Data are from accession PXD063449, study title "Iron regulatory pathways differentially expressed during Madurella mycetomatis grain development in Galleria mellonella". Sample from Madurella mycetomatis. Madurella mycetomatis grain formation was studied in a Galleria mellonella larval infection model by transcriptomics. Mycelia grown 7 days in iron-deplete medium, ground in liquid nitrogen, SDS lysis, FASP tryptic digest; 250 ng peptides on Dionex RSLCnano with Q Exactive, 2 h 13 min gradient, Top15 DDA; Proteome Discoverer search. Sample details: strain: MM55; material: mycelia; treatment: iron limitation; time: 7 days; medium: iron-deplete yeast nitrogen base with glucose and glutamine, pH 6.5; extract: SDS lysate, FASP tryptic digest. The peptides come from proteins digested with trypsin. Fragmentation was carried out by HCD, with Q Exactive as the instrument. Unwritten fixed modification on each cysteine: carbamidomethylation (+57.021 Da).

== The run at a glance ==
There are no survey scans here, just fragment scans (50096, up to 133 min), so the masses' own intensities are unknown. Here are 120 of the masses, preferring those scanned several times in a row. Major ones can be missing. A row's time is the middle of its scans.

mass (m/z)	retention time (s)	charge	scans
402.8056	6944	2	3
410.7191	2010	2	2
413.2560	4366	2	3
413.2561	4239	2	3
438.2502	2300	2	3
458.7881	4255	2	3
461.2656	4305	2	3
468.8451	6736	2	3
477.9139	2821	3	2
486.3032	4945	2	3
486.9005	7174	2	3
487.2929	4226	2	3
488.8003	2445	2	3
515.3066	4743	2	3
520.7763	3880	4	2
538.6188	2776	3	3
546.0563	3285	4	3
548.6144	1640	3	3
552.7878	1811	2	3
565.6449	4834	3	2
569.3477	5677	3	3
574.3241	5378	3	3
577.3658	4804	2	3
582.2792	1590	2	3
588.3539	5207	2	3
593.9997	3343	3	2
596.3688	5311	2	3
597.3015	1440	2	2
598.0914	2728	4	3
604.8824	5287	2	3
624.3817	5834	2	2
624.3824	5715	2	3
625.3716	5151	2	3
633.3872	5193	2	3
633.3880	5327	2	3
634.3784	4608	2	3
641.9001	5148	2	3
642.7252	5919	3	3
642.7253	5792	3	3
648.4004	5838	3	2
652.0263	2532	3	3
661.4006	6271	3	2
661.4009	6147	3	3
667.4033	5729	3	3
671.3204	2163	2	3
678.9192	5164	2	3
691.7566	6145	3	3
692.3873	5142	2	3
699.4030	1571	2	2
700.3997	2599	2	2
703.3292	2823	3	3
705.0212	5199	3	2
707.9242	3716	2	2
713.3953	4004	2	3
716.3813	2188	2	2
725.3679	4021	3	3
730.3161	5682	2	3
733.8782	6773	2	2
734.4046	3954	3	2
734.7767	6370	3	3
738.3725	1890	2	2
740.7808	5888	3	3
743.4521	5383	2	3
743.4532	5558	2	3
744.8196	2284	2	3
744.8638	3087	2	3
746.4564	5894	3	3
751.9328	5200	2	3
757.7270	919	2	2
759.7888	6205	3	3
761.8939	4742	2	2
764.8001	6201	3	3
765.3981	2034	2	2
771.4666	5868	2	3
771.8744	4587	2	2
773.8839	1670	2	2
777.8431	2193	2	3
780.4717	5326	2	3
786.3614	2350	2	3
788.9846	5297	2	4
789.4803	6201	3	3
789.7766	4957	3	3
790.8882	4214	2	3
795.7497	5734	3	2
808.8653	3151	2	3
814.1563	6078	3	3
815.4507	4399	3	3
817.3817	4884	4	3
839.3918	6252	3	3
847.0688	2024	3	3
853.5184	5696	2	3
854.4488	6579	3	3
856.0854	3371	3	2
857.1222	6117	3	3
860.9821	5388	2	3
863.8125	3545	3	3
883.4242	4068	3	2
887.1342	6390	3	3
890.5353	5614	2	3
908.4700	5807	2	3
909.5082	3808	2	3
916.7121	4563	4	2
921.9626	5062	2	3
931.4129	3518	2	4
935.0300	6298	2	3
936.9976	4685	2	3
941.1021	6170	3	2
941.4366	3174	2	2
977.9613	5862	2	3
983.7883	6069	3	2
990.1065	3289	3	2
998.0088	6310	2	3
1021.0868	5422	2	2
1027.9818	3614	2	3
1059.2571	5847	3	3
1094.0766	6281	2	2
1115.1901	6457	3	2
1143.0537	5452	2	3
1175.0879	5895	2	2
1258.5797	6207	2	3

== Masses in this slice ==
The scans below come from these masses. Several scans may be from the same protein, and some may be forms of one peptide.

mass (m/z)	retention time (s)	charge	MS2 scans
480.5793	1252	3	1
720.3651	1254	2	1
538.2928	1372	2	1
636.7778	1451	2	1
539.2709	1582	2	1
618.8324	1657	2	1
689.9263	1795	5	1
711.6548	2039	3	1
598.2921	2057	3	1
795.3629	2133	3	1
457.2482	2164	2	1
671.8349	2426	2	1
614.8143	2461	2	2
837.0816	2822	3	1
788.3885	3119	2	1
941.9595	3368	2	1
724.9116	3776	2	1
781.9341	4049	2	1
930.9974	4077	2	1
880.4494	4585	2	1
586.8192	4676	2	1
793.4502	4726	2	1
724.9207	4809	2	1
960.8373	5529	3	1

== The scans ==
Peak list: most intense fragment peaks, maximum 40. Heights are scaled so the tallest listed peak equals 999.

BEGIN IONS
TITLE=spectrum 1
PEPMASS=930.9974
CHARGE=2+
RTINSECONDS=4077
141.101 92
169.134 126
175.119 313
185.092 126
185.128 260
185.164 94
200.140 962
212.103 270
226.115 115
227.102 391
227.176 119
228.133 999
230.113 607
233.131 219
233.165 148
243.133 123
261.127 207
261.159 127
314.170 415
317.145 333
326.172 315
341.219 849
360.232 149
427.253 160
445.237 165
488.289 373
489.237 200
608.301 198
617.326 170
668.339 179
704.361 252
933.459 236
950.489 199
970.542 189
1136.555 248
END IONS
Peptide: NILFVINNPEVYKSPN 0.99
Source protein: Nascent polypeptide-associated complex subunit alpha (MMYC01_209027, A0A175VTF2)
Identified fragments: 230.113 = y2, 317.145 = y3, 445.237 = y4, 608.301 = y5, 933.459 = y8, 228.133 = b2, 341.219 = b3, 488.289 = b4, 212.103 = y2-H2O, 200.140 = a2, 185.092 = internal SP, 227.102 = internal PE, 227.176 = internal IL, 233.165 = internal LF-CO, 261.159 = internal LF, 326.172 = internal PEV, 617.326 = internal PEVYK, 704.361 = internal PEVYKS

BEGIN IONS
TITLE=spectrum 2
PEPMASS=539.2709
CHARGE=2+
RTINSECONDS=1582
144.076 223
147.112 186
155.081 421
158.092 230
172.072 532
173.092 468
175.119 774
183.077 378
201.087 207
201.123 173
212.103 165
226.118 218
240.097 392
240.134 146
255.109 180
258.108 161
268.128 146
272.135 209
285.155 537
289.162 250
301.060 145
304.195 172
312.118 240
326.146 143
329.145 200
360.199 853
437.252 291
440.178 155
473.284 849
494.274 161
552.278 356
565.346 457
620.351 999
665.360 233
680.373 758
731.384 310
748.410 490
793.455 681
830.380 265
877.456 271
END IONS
Peptide: EAEQFLANR 0.99
Source protein: Clathrin light chain (MMYC01_204754, A0A175W6G4)
Identified fragments: 175.119 = y1, 289.162 = y2, 360.199 = y3, 473.284 = y4, 620.351 = y5, 748.410 = y6, 877.456 = y7, 201.087 = b2, 158.092 = y1-NH3, 272.135 = y2-NH3, 731.384 = y6-NH3, 183.077 = b2-H2O, 312.118 = b3-H2O, 440.178 = b4-H2O, 173.092 = a2, 240.097 = internal EQ-H2O, 258.108 = internal EQ, 329.145 = internal AEQ

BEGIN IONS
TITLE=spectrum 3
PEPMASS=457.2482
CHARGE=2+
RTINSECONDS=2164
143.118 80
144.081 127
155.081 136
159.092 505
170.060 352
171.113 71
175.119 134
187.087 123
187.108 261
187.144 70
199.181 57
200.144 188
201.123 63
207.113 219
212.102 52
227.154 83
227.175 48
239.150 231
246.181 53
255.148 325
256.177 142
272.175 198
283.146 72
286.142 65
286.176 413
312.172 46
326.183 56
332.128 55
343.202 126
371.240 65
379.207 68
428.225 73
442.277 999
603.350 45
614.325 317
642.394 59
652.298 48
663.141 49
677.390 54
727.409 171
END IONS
Peptide: WLGDVRPA 0.99
Source protein: 2-iminobutanoate/2-iminopropanoate deaminase (MMYC01_203572, A0A175W9E9)
Identified fragments: 187.108 = y2, 442.277 = y4, 614.325 = y6, 727.409 = y7, 326.183 = y3-NH3, 272.175 = a2, 143.118 = internal LG-CO, 171.113 = internal LG, 256.177 = internal VR, 428.225 = internal GDVR, 159.092 = W immonium

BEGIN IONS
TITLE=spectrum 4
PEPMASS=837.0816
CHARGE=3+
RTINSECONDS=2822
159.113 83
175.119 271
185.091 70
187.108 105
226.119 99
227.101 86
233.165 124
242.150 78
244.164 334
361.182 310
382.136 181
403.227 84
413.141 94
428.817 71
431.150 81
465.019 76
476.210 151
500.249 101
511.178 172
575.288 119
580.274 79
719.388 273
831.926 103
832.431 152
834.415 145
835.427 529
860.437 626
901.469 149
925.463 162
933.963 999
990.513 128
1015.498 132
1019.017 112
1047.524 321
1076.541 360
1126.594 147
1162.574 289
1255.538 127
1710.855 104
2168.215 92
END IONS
Peptide: VSGDGGGLFGSASITRPDGATGLSSSR 0.90
Source protein: Rab proteins geranylgeranyltransferase (MMYC01_203974, A0A175W7F9)
Identified fragments: 175.119 = y1, 835.427 = y9, 831.926 = y17++, 860.437 = y18++, 933.963 = y19++, 990.513 = y20++, 1019.017 = y21++, 187.108 = b2, 925.463 = y19-NH3++, 226.119 = b3-H2O, 159.113 = a2, 832.431 = y17++ isotope

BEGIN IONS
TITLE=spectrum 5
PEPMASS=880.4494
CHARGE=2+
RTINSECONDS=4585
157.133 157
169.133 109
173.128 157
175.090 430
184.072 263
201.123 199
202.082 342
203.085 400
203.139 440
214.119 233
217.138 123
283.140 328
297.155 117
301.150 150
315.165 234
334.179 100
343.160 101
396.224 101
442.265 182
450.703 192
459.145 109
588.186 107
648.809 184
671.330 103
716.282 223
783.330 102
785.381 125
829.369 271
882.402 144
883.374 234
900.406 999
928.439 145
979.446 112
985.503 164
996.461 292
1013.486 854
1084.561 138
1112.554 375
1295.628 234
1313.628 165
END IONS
Peptide: ALKENDNDIVNSIMAL 0.99
Source protein: Nascent polypeptide-associated complex subunit alpha (MMYC01_209027, A0A175VTF2)
Identified fragments: 203.139 = y2, 334.179 = y3, 442.265 = b4, 671.330 = b6, 785.381 = b7, 900.406 = b8, 450.703 = b8++, 1013.486 = b9, 1112.554 = b10, 1313.628 = b12, 882.402 = b8-H2O, 883.374 = b8-NH3, 996.461 = b9-NH3, 1295.628 = b12-H2O, 648.809 = b12-NH3++, 157.133 = a2, 1084.561 = a10, 173.128 = internal SI-CO, 175.090 = internal MA-CO, 184.072 = internal NS-H2O, 201.123 = internal SI, 202.082 = internal NS, 203.085 = internal MA, 214.119 = internal VN, 283.140 = internal VNS-H2O, 297.155 = internal NSI-H2O, 301.150 = internal VNS, 315.165 = internal NSI, 343.160 = internal NDI, 459.145 = internal NDND

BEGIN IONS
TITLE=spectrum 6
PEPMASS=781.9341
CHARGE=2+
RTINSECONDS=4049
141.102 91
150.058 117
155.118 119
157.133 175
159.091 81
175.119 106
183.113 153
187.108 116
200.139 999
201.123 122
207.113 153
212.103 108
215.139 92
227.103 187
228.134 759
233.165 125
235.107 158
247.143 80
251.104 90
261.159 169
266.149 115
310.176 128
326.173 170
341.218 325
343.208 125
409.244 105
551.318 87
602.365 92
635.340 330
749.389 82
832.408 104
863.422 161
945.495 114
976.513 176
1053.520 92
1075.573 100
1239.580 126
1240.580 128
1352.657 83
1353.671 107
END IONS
Relative to scan 1, the neutral mass is about 298.13 Da lighter. Shared peaks include scan 1's b2 and b3. Shifted by that mass: that scan's y5 to 310.176 (y2 here), y8 to 635.340 (y5 here).
Peptide: NILFVINNPEVYK 0.99
Source protein: Nascent polypeptide-associated complex subunit alpha (MMYC01_209027, A0A175VTF2)
Identified fragments: 310.176 = y2, 409.244 = y3, 635.340 = y5, 749.389 = y6, 863.422 = y7, 976.513 = y8, 1075.573 = y9, 228.134 = b2, 341.218 = b3, 200.139 = a2, 212.103 = internal NP, 227.103 = internal PE, 233.165 = internal LF-CO, 247.143 = internal FV, 261.159 = internal LF, 326.173 = internal PEV

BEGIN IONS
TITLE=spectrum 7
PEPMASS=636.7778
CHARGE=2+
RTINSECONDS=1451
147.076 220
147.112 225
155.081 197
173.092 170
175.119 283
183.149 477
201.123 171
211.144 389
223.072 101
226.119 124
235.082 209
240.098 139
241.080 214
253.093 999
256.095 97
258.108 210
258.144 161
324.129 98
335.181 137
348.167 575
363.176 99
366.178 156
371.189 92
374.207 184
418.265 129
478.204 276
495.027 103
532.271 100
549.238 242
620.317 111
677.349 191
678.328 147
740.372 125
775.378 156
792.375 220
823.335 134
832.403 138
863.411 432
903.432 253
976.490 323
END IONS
Peptide: no peptide assigned

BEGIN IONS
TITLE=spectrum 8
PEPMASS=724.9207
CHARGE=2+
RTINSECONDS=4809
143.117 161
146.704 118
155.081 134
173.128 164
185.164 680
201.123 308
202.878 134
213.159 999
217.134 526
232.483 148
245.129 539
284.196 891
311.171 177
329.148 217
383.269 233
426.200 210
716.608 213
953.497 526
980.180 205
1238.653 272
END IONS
Peptide: LVAVIGSSLDSLFK 0.90
Source protein: Rab proteins geranylgeranyltransferase (MMYC01_203974, A0A175W7F9)
Identified fragments: 953.497 = y9, 213.159 = b2, 284.196 = b3, 383.269 = b4, 185.164 = a2, 173.128 = internal SL-CO, 201.123 = internal SL

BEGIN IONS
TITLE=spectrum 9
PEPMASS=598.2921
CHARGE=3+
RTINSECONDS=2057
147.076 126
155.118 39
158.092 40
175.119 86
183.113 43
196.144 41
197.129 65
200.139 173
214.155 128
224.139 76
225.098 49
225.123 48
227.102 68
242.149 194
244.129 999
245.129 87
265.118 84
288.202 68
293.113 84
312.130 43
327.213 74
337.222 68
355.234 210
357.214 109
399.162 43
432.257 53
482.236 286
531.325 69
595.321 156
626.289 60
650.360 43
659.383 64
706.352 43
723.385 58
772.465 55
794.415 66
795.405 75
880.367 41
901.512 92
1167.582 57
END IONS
Peptide: NISSHSPFEAQIGYSR 0.90
Source protein: 2-iminobutanoate/2-iminopropanoate deaminase (MMYC01_203572, A0A175W9E9)
Identified fragments: 175.119 = y1, 482.236 = y4, 595.321 = y5, 723.385 = y6, 794.415 = y7, 1167.582 = y10, 626.289 = b6, 158.092 = y1-NH3, 706.352 = y6-NH3, 200.139 = a2, 312.130 = internal SSH, 399.162 = internal SSHS

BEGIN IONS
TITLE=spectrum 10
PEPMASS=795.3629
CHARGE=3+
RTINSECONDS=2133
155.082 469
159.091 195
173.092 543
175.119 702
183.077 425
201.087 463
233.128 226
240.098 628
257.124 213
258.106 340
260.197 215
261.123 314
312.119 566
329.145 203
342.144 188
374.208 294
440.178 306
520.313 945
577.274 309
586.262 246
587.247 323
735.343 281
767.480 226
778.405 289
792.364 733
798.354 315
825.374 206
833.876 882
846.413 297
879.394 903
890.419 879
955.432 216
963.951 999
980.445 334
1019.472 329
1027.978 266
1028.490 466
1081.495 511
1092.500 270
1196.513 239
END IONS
Peptide: EAEQFLANREDTTSGGTSWER 0.99
Source protein: Clathrin light chain (MMYC01_204754, A0A175W6G4)
Identified fragments: 175.119 = y1, 577.274 = y4, 735.343 = y6, 792.364 = y7, 879.394 = y8, 980.445 = y9, 1081.495 = y10, 1196.513 = y11, 798.354 = y14++, 833.876 = y15++, 890.419 = y16++, 963.951 = y17++, 1027.978 = y18++, 1092.500 = y19++, 201.087 = b2, 825.374 = b15++, 955.432 = y17-NH3++, 1019.472 = y18-NH3++, 183.077 = b2-H2O, 312.119 = b3-H2O, 440.178 = b4-H2O, 587.247 = b5-H2O, 173.092 = a2, 240.098 = internal EQ-H2O, 258.106 = internal EQ, 329.145 = internal AEQ, 159.091 = W immonium

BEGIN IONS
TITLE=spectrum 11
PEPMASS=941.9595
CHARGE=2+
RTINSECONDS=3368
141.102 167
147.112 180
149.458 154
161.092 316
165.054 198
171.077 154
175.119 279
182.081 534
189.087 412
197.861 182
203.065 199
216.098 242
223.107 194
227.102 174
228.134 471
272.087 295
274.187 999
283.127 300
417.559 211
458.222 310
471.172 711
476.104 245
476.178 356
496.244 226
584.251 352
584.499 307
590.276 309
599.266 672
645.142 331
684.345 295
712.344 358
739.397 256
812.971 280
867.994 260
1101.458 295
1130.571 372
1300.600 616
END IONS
Peptide: no confident match

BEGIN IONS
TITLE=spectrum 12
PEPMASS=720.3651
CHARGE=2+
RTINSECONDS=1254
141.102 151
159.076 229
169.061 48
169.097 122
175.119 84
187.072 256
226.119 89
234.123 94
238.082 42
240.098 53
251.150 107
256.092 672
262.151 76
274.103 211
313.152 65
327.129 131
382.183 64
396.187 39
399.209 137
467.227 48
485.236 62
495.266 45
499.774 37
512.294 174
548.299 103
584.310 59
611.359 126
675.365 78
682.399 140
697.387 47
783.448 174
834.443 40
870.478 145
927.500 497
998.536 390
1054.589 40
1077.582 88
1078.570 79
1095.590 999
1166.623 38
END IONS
Peptide: DASAPAGSTAVIHSR 0.99
Source protein: Nascent polypeptide-associated complex subunit alpha (MMYC01_209027, A0A175VTF2)
Identified fragments: 175.119 = y1, 262.151 = y2, 399.209 = y3, 512.294 = y4, 611.359 = y5, 682.399 = y6, 783.448 = y7, 870.478 = y8, 927.500 = y9, 998.536 = y10, 499.774 = y10++, 1095.590 = y11, 548.299 = y11++, 1166.623 = y12, 187.072 = b2, 274.103 = b3, 382.183 = y3-NH3, 495.266 = y4-NH3, 1077.582 = y11-H2O, 1078.570 = y11-NH3, 169.061 = b2-H2O, 256.092 = b3-H2O, 327.129 = b4-H2O, 159.076 = a2, 141.102 = internal AP-CO, 169.097 = internal AP, 226.119 = internal PAG, 251.150 = internal IH, 313.152 = internal PAGS, 485.236 = internal PAGSTA

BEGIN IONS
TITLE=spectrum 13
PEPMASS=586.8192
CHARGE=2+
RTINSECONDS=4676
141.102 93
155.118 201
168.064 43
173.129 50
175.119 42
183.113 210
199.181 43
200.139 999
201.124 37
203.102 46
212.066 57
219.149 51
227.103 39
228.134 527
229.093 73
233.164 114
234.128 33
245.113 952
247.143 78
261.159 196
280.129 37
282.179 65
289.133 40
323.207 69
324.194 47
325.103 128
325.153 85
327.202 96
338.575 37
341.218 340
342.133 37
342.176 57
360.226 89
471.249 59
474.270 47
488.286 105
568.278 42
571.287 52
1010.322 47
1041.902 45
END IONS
Relative to scan 6, this peptide measures about 390.23 Da lighter. Shared peaks include scan 6's b2 and b3. Moved by the same mass: that scan's y5 to 245.113 (y2 here).
Peptide: NILFVINNPE 0.70
Source protein: Nascent polypeptide-associated complex subunit alpha (MMYC01_209027, A0A175VTF2), if the peptide is right
Identified fragments: 245.113 = y2, 228.134 = b2, 341.218 = b3, 488.286 = b4, 227.103 = y2-H2O, 342.133 = y3-NH3, 568.278 = y5-H2O, 323.207 = b3-H2O, 324.194 = b3-NH3, 200.139 = a2, 219.149 = internal FV-CO, 229.093 = internal NN, 233.164 = internal LF-CO, 247.143 = internal FV, 261.159 = internal LF, 327.202 = internal VIN, 342.176 = internal INN, 360.226 = internal LFV, 474.270 = internal FVIN

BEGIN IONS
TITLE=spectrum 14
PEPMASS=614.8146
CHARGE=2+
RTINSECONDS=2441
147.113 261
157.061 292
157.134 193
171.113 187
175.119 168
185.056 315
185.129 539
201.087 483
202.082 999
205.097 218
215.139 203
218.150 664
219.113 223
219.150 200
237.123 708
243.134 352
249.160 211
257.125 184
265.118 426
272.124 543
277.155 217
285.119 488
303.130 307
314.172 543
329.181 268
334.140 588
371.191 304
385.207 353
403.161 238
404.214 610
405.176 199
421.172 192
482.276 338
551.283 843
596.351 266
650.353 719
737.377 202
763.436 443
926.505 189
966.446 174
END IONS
Peptide: SNTYIVFGEAK 0.99
Source protein: Nascent polypeptide-associated complex subunit alpha (MMYC01_209027, A0A175VTF2)
Identified fragments: 147.113 = y1, 218.150 = y2, 404.214 = y4, 551.283 = y5, 650.353 = y6, 763.436 = y7, 926.505 = y8, 202.082 = b2, 303.130 = b3, 329.181 = y3-H2O, 185.056 = b2-NH3, 285.119 = b3-H2O, 201.087 = internal EA, 205.097 = internal FG, 237.123 = internal TY-CO, 249.160 = internal YI-CO, 265.118 = internal TY, 277.155 = internal YI, 334.140 = internal FGE, 405.176 = internal FGEA

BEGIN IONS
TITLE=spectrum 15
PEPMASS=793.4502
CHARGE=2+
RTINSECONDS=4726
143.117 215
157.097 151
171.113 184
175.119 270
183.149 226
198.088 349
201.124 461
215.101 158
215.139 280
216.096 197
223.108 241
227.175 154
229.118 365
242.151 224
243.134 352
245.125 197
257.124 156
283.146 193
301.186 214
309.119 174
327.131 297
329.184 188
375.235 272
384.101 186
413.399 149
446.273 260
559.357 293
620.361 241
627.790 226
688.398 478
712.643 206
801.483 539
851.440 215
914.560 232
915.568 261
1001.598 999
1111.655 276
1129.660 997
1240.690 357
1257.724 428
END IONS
Peptide: GTGLQQSLLELALSR 0.99
Source protein: Rab proteins geranylgeranyltransferase (MMYC01_203974, A0A175W7F9)
Identified fragments: 175.119 = y1, 375.235 = y3, 446.273 = y4, 559.357 = y5, 688.398 = y6, 801.483 = y7, 914.560 = y8, 1001.598 = y9, 1129.660 = y10, 1257.724 = y11, 216.096 = b3, 329.184 = b4, 245.125 = y2-NH3, 1111.655 = y10-H2O, 1240.690 = y11-NH3, 620.361 = y11-H2O++, 198.088 = b3-H2O, 301.186 = a4, 143.117 = internal GL-CO, 171.113 = internal GL, 201.124 = internal SL, 215.139 = internal LE-CO, 227.175 = internal LL, 242.151 = internal LQ, 243.134 = internal LE, 257.124 = internal QQ, 915.568 = y8 isotope

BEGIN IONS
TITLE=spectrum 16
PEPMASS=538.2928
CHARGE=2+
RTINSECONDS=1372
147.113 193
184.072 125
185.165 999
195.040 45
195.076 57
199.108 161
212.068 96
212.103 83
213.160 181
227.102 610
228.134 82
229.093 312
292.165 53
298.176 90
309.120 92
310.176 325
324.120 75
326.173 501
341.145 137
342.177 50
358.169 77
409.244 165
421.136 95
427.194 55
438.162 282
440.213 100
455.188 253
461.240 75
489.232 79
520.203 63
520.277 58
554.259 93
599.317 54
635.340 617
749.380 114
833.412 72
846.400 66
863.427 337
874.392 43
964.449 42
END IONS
Against scan 6, this peptide measures about 487.28 Da lighter. The peaks in common include that scan's y2, y3, y5, y6 and y7.
Peptide: VINNPEVYK 0.99
Source protein: Nascent polypeptide-associated complex subunit alpha (MMYC01_209027, A0A175VTF2)
Identified fragments: 147.113 = y1, 310.176 = y2, 409.244 = y3, 635.340 = y5, 749.380 = y6, 863.427 = y7, 213.160 = b2, 292.165 = y2-H2O, 520.277 = y4-H2O, 846.400 = y7-NH3, 185.165 = a2, 199.108 = internal PE-CO, 212.103 = internal NP, 227.102 = internal PE, 228.134 = internal IN, 229.093 = internal NN, 326.173 = internal PEV, 341.145 = internal NPE, 342.177 = internal INN, 440.213 = internal NPEV, 455.188 = internal NNPE, 489.232 = internal PEVY

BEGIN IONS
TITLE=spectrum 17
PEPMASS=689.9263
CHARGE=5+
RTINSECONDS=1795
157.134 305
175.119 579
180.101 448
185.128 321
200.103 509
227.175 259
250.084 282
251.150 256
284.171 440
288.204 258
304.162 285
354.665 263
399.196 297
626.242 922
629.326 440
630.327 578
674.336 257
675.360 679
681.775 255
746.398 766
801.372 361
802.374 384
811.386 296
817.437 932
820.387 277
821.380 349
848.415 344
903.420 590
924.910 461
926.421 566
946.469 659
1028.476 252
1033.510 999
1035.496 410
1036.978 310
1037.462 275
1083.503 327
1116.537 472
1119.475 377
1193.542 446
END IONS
Peptide: IEDLNASAQAAAAQQLASQTAEHDHAGHAHDHK via the M+2 peak 0.25; alternatively IEDLN[+0.9840]ASAQAAAAQQLASQTAEHDHAGHAHDHK via the M+1 peak 0.20
Either deamidation, or the instrument picked a heavier isotope.
Source protein: Nascent polypeptide-associated complex subunit alpha (MMYC01_209027, A0A175VTF2), if the peptide is right
Identified fragments, assuming the first: 284.171 = y2, 399.196 = y3, 200.103 = y3++, 801.372 = y7, 924.910 = y17++, 1036.978 = y19-NH3++, 802.374 = y7 isotope

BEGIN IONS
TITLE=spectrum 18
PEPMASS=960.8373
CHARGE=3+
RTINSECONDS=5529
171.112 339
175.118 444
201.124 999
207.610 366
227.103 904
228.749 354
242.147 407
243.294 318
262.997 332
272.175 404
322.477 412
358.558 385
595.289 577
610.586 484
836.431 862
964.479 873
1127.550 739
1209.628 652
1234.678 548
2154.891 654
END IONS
Peptide: ALGVFLGALGEGQSPEILYQLQYEQR via the M+1 peak 0.60
Source protein: Rab proteins geranylgeranyltransferase (MMYC01_203974, A0A175W7F9), if the peptide is right
Identified fragments: 175.118 = y1, 595.289 = y4, 836.431 = y6, 964.479 = y7, 1127.550 = y8, 242.147 = b3, 207.610 = y3-H2O++

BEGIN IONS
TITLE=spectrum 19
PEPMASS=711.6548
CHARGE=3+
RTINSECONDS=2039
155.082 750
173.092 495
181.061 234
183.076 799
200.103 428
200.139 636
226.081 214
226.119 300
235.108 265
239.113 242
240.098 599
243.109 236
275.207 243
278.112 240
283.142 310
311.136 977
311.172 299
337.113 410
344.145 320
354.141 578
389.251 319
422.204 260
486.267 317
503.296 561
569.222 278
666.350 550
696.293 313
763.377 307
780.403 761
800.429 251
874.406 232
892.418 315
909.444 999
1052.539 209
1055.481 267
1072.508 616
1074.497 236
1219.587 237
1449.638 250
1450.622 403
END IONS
Peptide: EAQQNIDDFYENYNNKK 0.99
Source protein: Clathrin light chain (MMYC01_204754, A0A175W6G4)
Identified fragments: 275.207 = y2, 389.251 = y3, 503.296 = y4, 666.350 = y5, 780.403 = y6, 909.444 = y7, 1072.508 = y8, 1219.587 = y9, 1449.638 = y11, 486.267 = y4-NH3, 763.377 = y6-NH3, 892.418 = y7-NH3, 1055.481 = y8-NH3, 183.076 = b2-H2O, 311.136 = b3-H2O, 173.092 = a2, 200.103 = internal AQ, 243.109 = internal QN, 278.112 = internal NY, 344.145 = internal IDD

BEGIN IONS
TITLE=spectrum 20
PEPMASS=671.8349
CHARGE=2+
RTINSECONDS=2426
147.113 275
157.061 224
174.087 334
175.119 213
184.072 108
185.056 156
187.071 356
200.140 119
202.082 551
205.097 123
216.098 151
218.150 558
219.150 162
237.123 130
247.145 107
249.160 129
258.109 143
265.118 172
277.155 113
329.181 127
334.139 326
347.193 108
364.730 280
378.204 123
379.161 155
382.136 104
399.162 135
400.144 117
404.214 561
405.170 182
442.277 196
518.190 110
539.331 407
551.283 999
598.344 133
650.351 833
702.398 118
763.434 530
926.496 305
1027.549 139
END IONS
Against scan 14, this peptide measures about 114.04 Da heavier. Shared peaks include scan 14's y1, y2, y4, y5, y6, y7 and y8.
Peptide: NSNTYIVFGEAK 0.99
Source protein: Nascent polypeptide-associated complex subunit alpha (MMYC01_209027, A0A175VTF2)
Identified fragments: 147.113 = y1, 218.150 = y2, 347.193 = y3, 404.214 = y4, 551.283 = y5, 650.351 = y6, 763.434 = y7, 926.496 = y8, 1027.549 = y9, 202.082 = b2, 200.140 = y2-H2O, 329.181 = y3-H2O, 184.072 = b2-H2O, 185.056 = b2-NH3, 399.162 = b4-H2O, 400.144 = b4-NH3, 174.087 = a2, 187.071 = internal GE, 205.097 = internal FG, 216.098 = internal NT, 219.150 = internal VF-CO, 237.123 = internal TY-CO, 247.145 = internal VF, 249.160 = internal YI-CO, 258.109 = internal GEA, 265.118 = internal TY, 277.155 = internal YI, 334.139 = internal FGE, 378.204 = internal TYI, 379.161 = internal NTY

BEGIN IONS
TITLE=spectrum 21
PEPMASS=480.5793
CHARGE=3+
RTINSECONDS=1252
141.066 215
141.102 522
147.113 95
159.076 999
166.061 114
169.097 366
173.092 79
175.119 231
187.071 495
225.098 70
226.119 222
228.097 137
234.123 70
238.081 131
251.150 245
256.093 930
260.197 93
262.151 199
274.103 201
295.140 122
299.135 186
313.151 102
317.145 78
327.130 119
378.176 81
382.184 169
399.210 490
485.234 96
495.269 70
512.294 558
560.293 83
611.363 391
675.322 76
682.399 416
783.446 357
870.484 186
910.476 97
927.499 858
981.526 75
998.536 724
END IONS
Same neutral mass as scan 12, in a different charge state and at about the same time. Shared peaks include that scan's y3, y4, y5, y6, y7, y8, y9 and y10.
Peptide: DASAPAGSTAVIHSR 0.99
Source protein: Nascent polypeptide-associated complex subunit alpha (MMYC01_209027, A0A175VTF2)
Identified fragments: 175.119 = y1, 262.151 = y2, 399.210 = y3, 512.294 = y4, 611.363 = y5, 682.399 = y6, 783.446 = y7, 870.484 = y8, 927.499 = y9, 998.536 = y10, 187.071 = b2, 274.103 = b3, 382.184 = y3-NH3, 495.269 = y4-NH3, 910.476 = y9-NH3, 256.093 = b3-H2O, 327.130 = b4-H2O, 159.076 = a2, 141.102 = internal AP-CO, 169.097 = internal AP, 173.092 = internal TA, 225.098 = internal HS, 226.119 = internal PAG, 251.150 = internal IH, 313.151 = internal PAGS, 317.145 = internal AGST, 485.234 = internal PAGSTA

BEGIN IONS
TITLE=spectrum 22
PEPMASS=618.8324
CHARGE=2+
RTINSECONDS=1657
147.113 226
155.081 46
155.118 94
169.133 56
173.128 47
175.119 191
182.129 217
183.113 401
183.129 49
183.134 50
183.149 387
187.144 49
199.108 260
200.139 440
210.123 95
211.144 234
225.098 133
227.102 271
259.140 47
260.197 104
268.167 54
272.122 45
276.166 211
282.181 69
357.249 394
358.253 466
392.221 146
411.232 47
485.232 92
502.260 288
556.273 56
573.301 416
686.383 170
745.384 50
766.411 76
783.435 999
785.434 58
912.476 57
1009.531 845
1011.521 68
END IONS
Peptide: QVPEPIAPETR 0.99
Source protein: Luciferase domain-containing protein (MMYC01_203426, A0A175WAM3)
Identified fragments: 175.119 = y1, 276.166 = y2, 502.260 = y4, 573.301 = y5, 686.383 = y6, 783.435 = y7, 392.221 = y7++, 912.476 = y8, 1009.531 = y9, 259.140 = y2-NH3, 485.232 = y4-NH3, 556.273 = y5-NH3, 766.411 = y7-NH3, 210.123 = b2-H2O, 200.139 = a2, 183.149 = internal PI-CO, 199.108 = internal PE-CO, 211.144 = internal PI, 227.102 = internal PE, 282.181 = internal PIA

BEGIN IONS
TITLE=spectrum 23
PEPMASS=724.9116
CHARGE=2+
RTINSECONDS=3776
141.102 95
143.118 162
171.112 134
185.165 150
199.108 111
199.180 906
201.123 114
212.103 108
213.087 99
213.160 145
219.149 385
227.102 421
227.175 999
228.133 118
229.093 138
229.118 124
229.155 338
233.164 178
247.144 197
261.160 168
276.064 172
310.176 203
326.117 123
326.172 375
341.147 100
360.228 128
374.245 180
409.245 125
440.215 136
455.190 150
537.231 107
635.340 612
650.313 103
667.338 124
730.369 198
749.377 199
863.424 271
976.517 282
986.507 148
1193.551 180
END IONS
Compared with scan 6, this peptide measures about 114.04 Da lighter. Recurring here: that scan's y2, y3, y5, y6, y7 and y8. Shifted by that mass: scan 6's b3 to 227.175 (b2 here).
Peptide: ILFVINNPEVYK 0.99
Source protein: Nascent polypeptide-associated complex subunit alpha (MMYC01_209027, A0A175VTF2)
Identified fragments: 310.176 = y2, 409.245 = y3, 635.340 = y5, 749.377 = y6, 863.424 = y7, 976.517 = y8, 227.175 = b2, 374.245 = b3, 199.180 = a2, 185.165 = internal VI-CO, 199.108 = internal PE-CO, 201.123 = internal EV-CO, 212.103 = internal NP, 213.160 = internal VI, 219.149 = internal FV-CO, 227.102 = internal PE, 228.133 = internal IN, 229.093 = internal NN, 229.118 = internal EV, 233.164 = internal LF-CO, 247.144 = internal FV, 261.160 = internal LF, 326.172 = internal PEV, 341.147 = internal NPE, 360.228 = internal LFV, 440.215 = internal NPEV, 455.190 = internal NNPE

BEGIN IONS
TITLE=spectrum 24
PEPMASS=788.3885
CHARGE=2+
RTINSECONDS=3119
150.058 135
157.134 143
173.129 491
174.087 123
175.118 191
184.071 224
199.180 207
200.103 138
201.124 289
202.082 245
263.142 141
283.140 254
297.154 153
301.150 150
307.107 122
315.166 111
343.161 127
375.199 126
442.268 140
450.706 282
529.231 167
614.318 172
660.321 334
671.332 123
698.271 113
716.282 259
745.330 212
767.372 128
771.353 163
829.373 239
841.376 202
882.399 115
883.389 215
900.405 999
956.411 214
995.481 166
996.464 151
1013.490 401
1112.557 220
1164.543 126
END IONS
Against scan 5, this peptide measures about 184.12 Da lighter. Shared peaks include scan 5's b4, b6, b8, b8++, b9 and b10. Moved by the same mass: scan 5's y3 to 150.058 (y1 here).
Peptide: ALKENDNDIVNSIM 0.99
Source protein: Nascent polypeptide-associated complex subunit alpha (MMYC01_209027, A0A175VTF2)
Identified fragments: 150.058 = y1, 263.142 = y2, 442.268 = b4, 671.332 = b6, 900.405 = b8, 450.706 = b8++, 1013.490 = b9, 1112.557 = b10, 767.372 = b7-H2O, 882.399 = b8-H2O, 995.481 = b9-H2O, 996.464 = b9-NH3, 157.134 = a2, 283.140 = internal VNS-H2O, 297.154 = internal NSI-H2O, 301.150 = internal VNS, 315.166 = internal NSI, 343.161 = internal NDI

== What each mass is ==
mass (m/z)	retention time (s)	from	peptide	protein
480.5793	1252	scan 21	DASAPAGSTAVIHSR	Nascent polypeptide-associated complex subunit alpha (A0A175VTF2)
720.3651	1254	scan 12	DASAPAGSTAVIHSR	Nascent polypeptide-associated complex subunit alpha (A0A175VTF2)
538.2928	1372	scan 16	VINNPEVYK	Nascent polypeptide-associated complex subunit alpha (A0A175VTF2)
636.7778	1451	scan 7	unassigned	-
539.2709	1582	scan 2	EAEQFLANR	Clathrin light chain (A0A175W6G4)
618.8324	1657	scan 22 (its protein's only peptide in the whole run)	QVPEPIAPETR	Luciferase domain-containing protein (A0A175WAM3) (rests on one peptide)
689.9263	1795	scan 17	IEDLNASAQAAAAQQLASQTAEHDHAGHAHDHK via the M+2 peak (only a guess)	Nascent polypeptide-associated complex subunit alpha (A0A175VTF2), if the peptide is right
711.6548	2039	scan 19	EAQQNIDDFYENYNNKK	Clathrin light chain (A0A175W6G4)
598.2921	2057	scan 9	NISSHSPFEAQIGYSR	2-iminobutanoate/2-iminopropanoate deaminase (A0A175W9E9)
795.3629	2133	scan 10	EAEQFLANREDTTSGGTSWER	Clathrin light chain (A0A175W6G4)
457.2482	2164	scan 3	WLGDVRPA	2-iminobutanoate/2-iminopropanoate deaminase (A0A175W9E9)
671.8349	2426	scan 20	NSNTYIVFGEAK	Nascent polypeptide-associated complex subunit alpha (A0A175VTF2)
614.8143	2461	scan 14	SNTYIVFGEAK	Nascent polypeptide-associated complex subunit alpha (A0A175VTF2)
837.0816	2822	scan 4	VSGDGGGLFGSASITRPDGATGLSSSR	Rab proteins geranylgeranyltransferase (A0A175W7F9)
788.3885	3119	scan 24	ALKENDNDIVNSIM	Nascent polypeptide-associated complex subunit alpha (A0A175VTF2)
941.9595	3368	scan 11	unassigned	-
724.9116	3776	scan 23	ILFVINNPEVYK	Nascent polypeptide-associated complex subunit alpha (A0A175VTF2)
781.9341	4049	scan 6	NILFVINNPEVYK	Nascent polypeptide-associated complex subunit alpha (A0A175VTF2)
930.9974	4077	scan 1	NILFVINNPEVYKSPN	Nascent polypeptide-associated complex subunit alpha (A0A175VTF2)
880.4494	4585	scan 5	ALKENDNDIVNSIMAL	Nascent polypeptide-associated complex subunit alpha (A0A175VTF2)
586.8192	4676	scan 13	NILFVINNPE (uncertain)	Nascent polypeptide-associated complex subunit alpha (A0A175VTF2), if the peptide is right
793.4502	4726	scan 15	GTGLQQSLLELALSR	Rab proteins geranylgeranyltransferase (A0A175W7F9)
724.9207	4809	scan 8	LVAVIGSSLDSLFK	Rab proteins geranylgeranyltransferase (A0A175W7F9)
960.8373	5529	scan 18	ALGVFLGALGEGQSPEILYQLQYEQR via the M+1 peak (uncertain)	Rab proteins geranylgeranyltransferase (A0A175W7F9), if the peptide is right

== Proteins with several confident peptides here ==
- Scans 1, 5, 6, 12, 14, 16, 20, 21, 23 and 24: 9 peptides of Nascent polypeptide-associated complex subunit alpha (MMYC01_209027, A0A175VTF2). These scans cover residues 36-50, 80-106 and 181-196 of its 198 residues. Scans 13 and 17 may belong here too.
- Scans 2, 10 and 19: 3 peptides of Clathrin light chain (MMYC01_204754, A0A175W6G4). These scans cover residues 147-163 and 173-193 of its 236 residues.
- Scans 3 and 9: 2 peptides of 2-iminobutanoate/2-iminopropanoate deaminase (MMYC01_203572, A0A175W9E9). These scans cover residues 6-21 and 96-103 of its 142 residues.
- Scans 4, 8 and 15: 3 peptides of Rab proteins geranylgeranyltransferase (MMYC01_203974, A0A175W7F9). These scans cover residues 15-29, 62-88 and 319-332 of its 492 residues. Scan 18 may belong here too.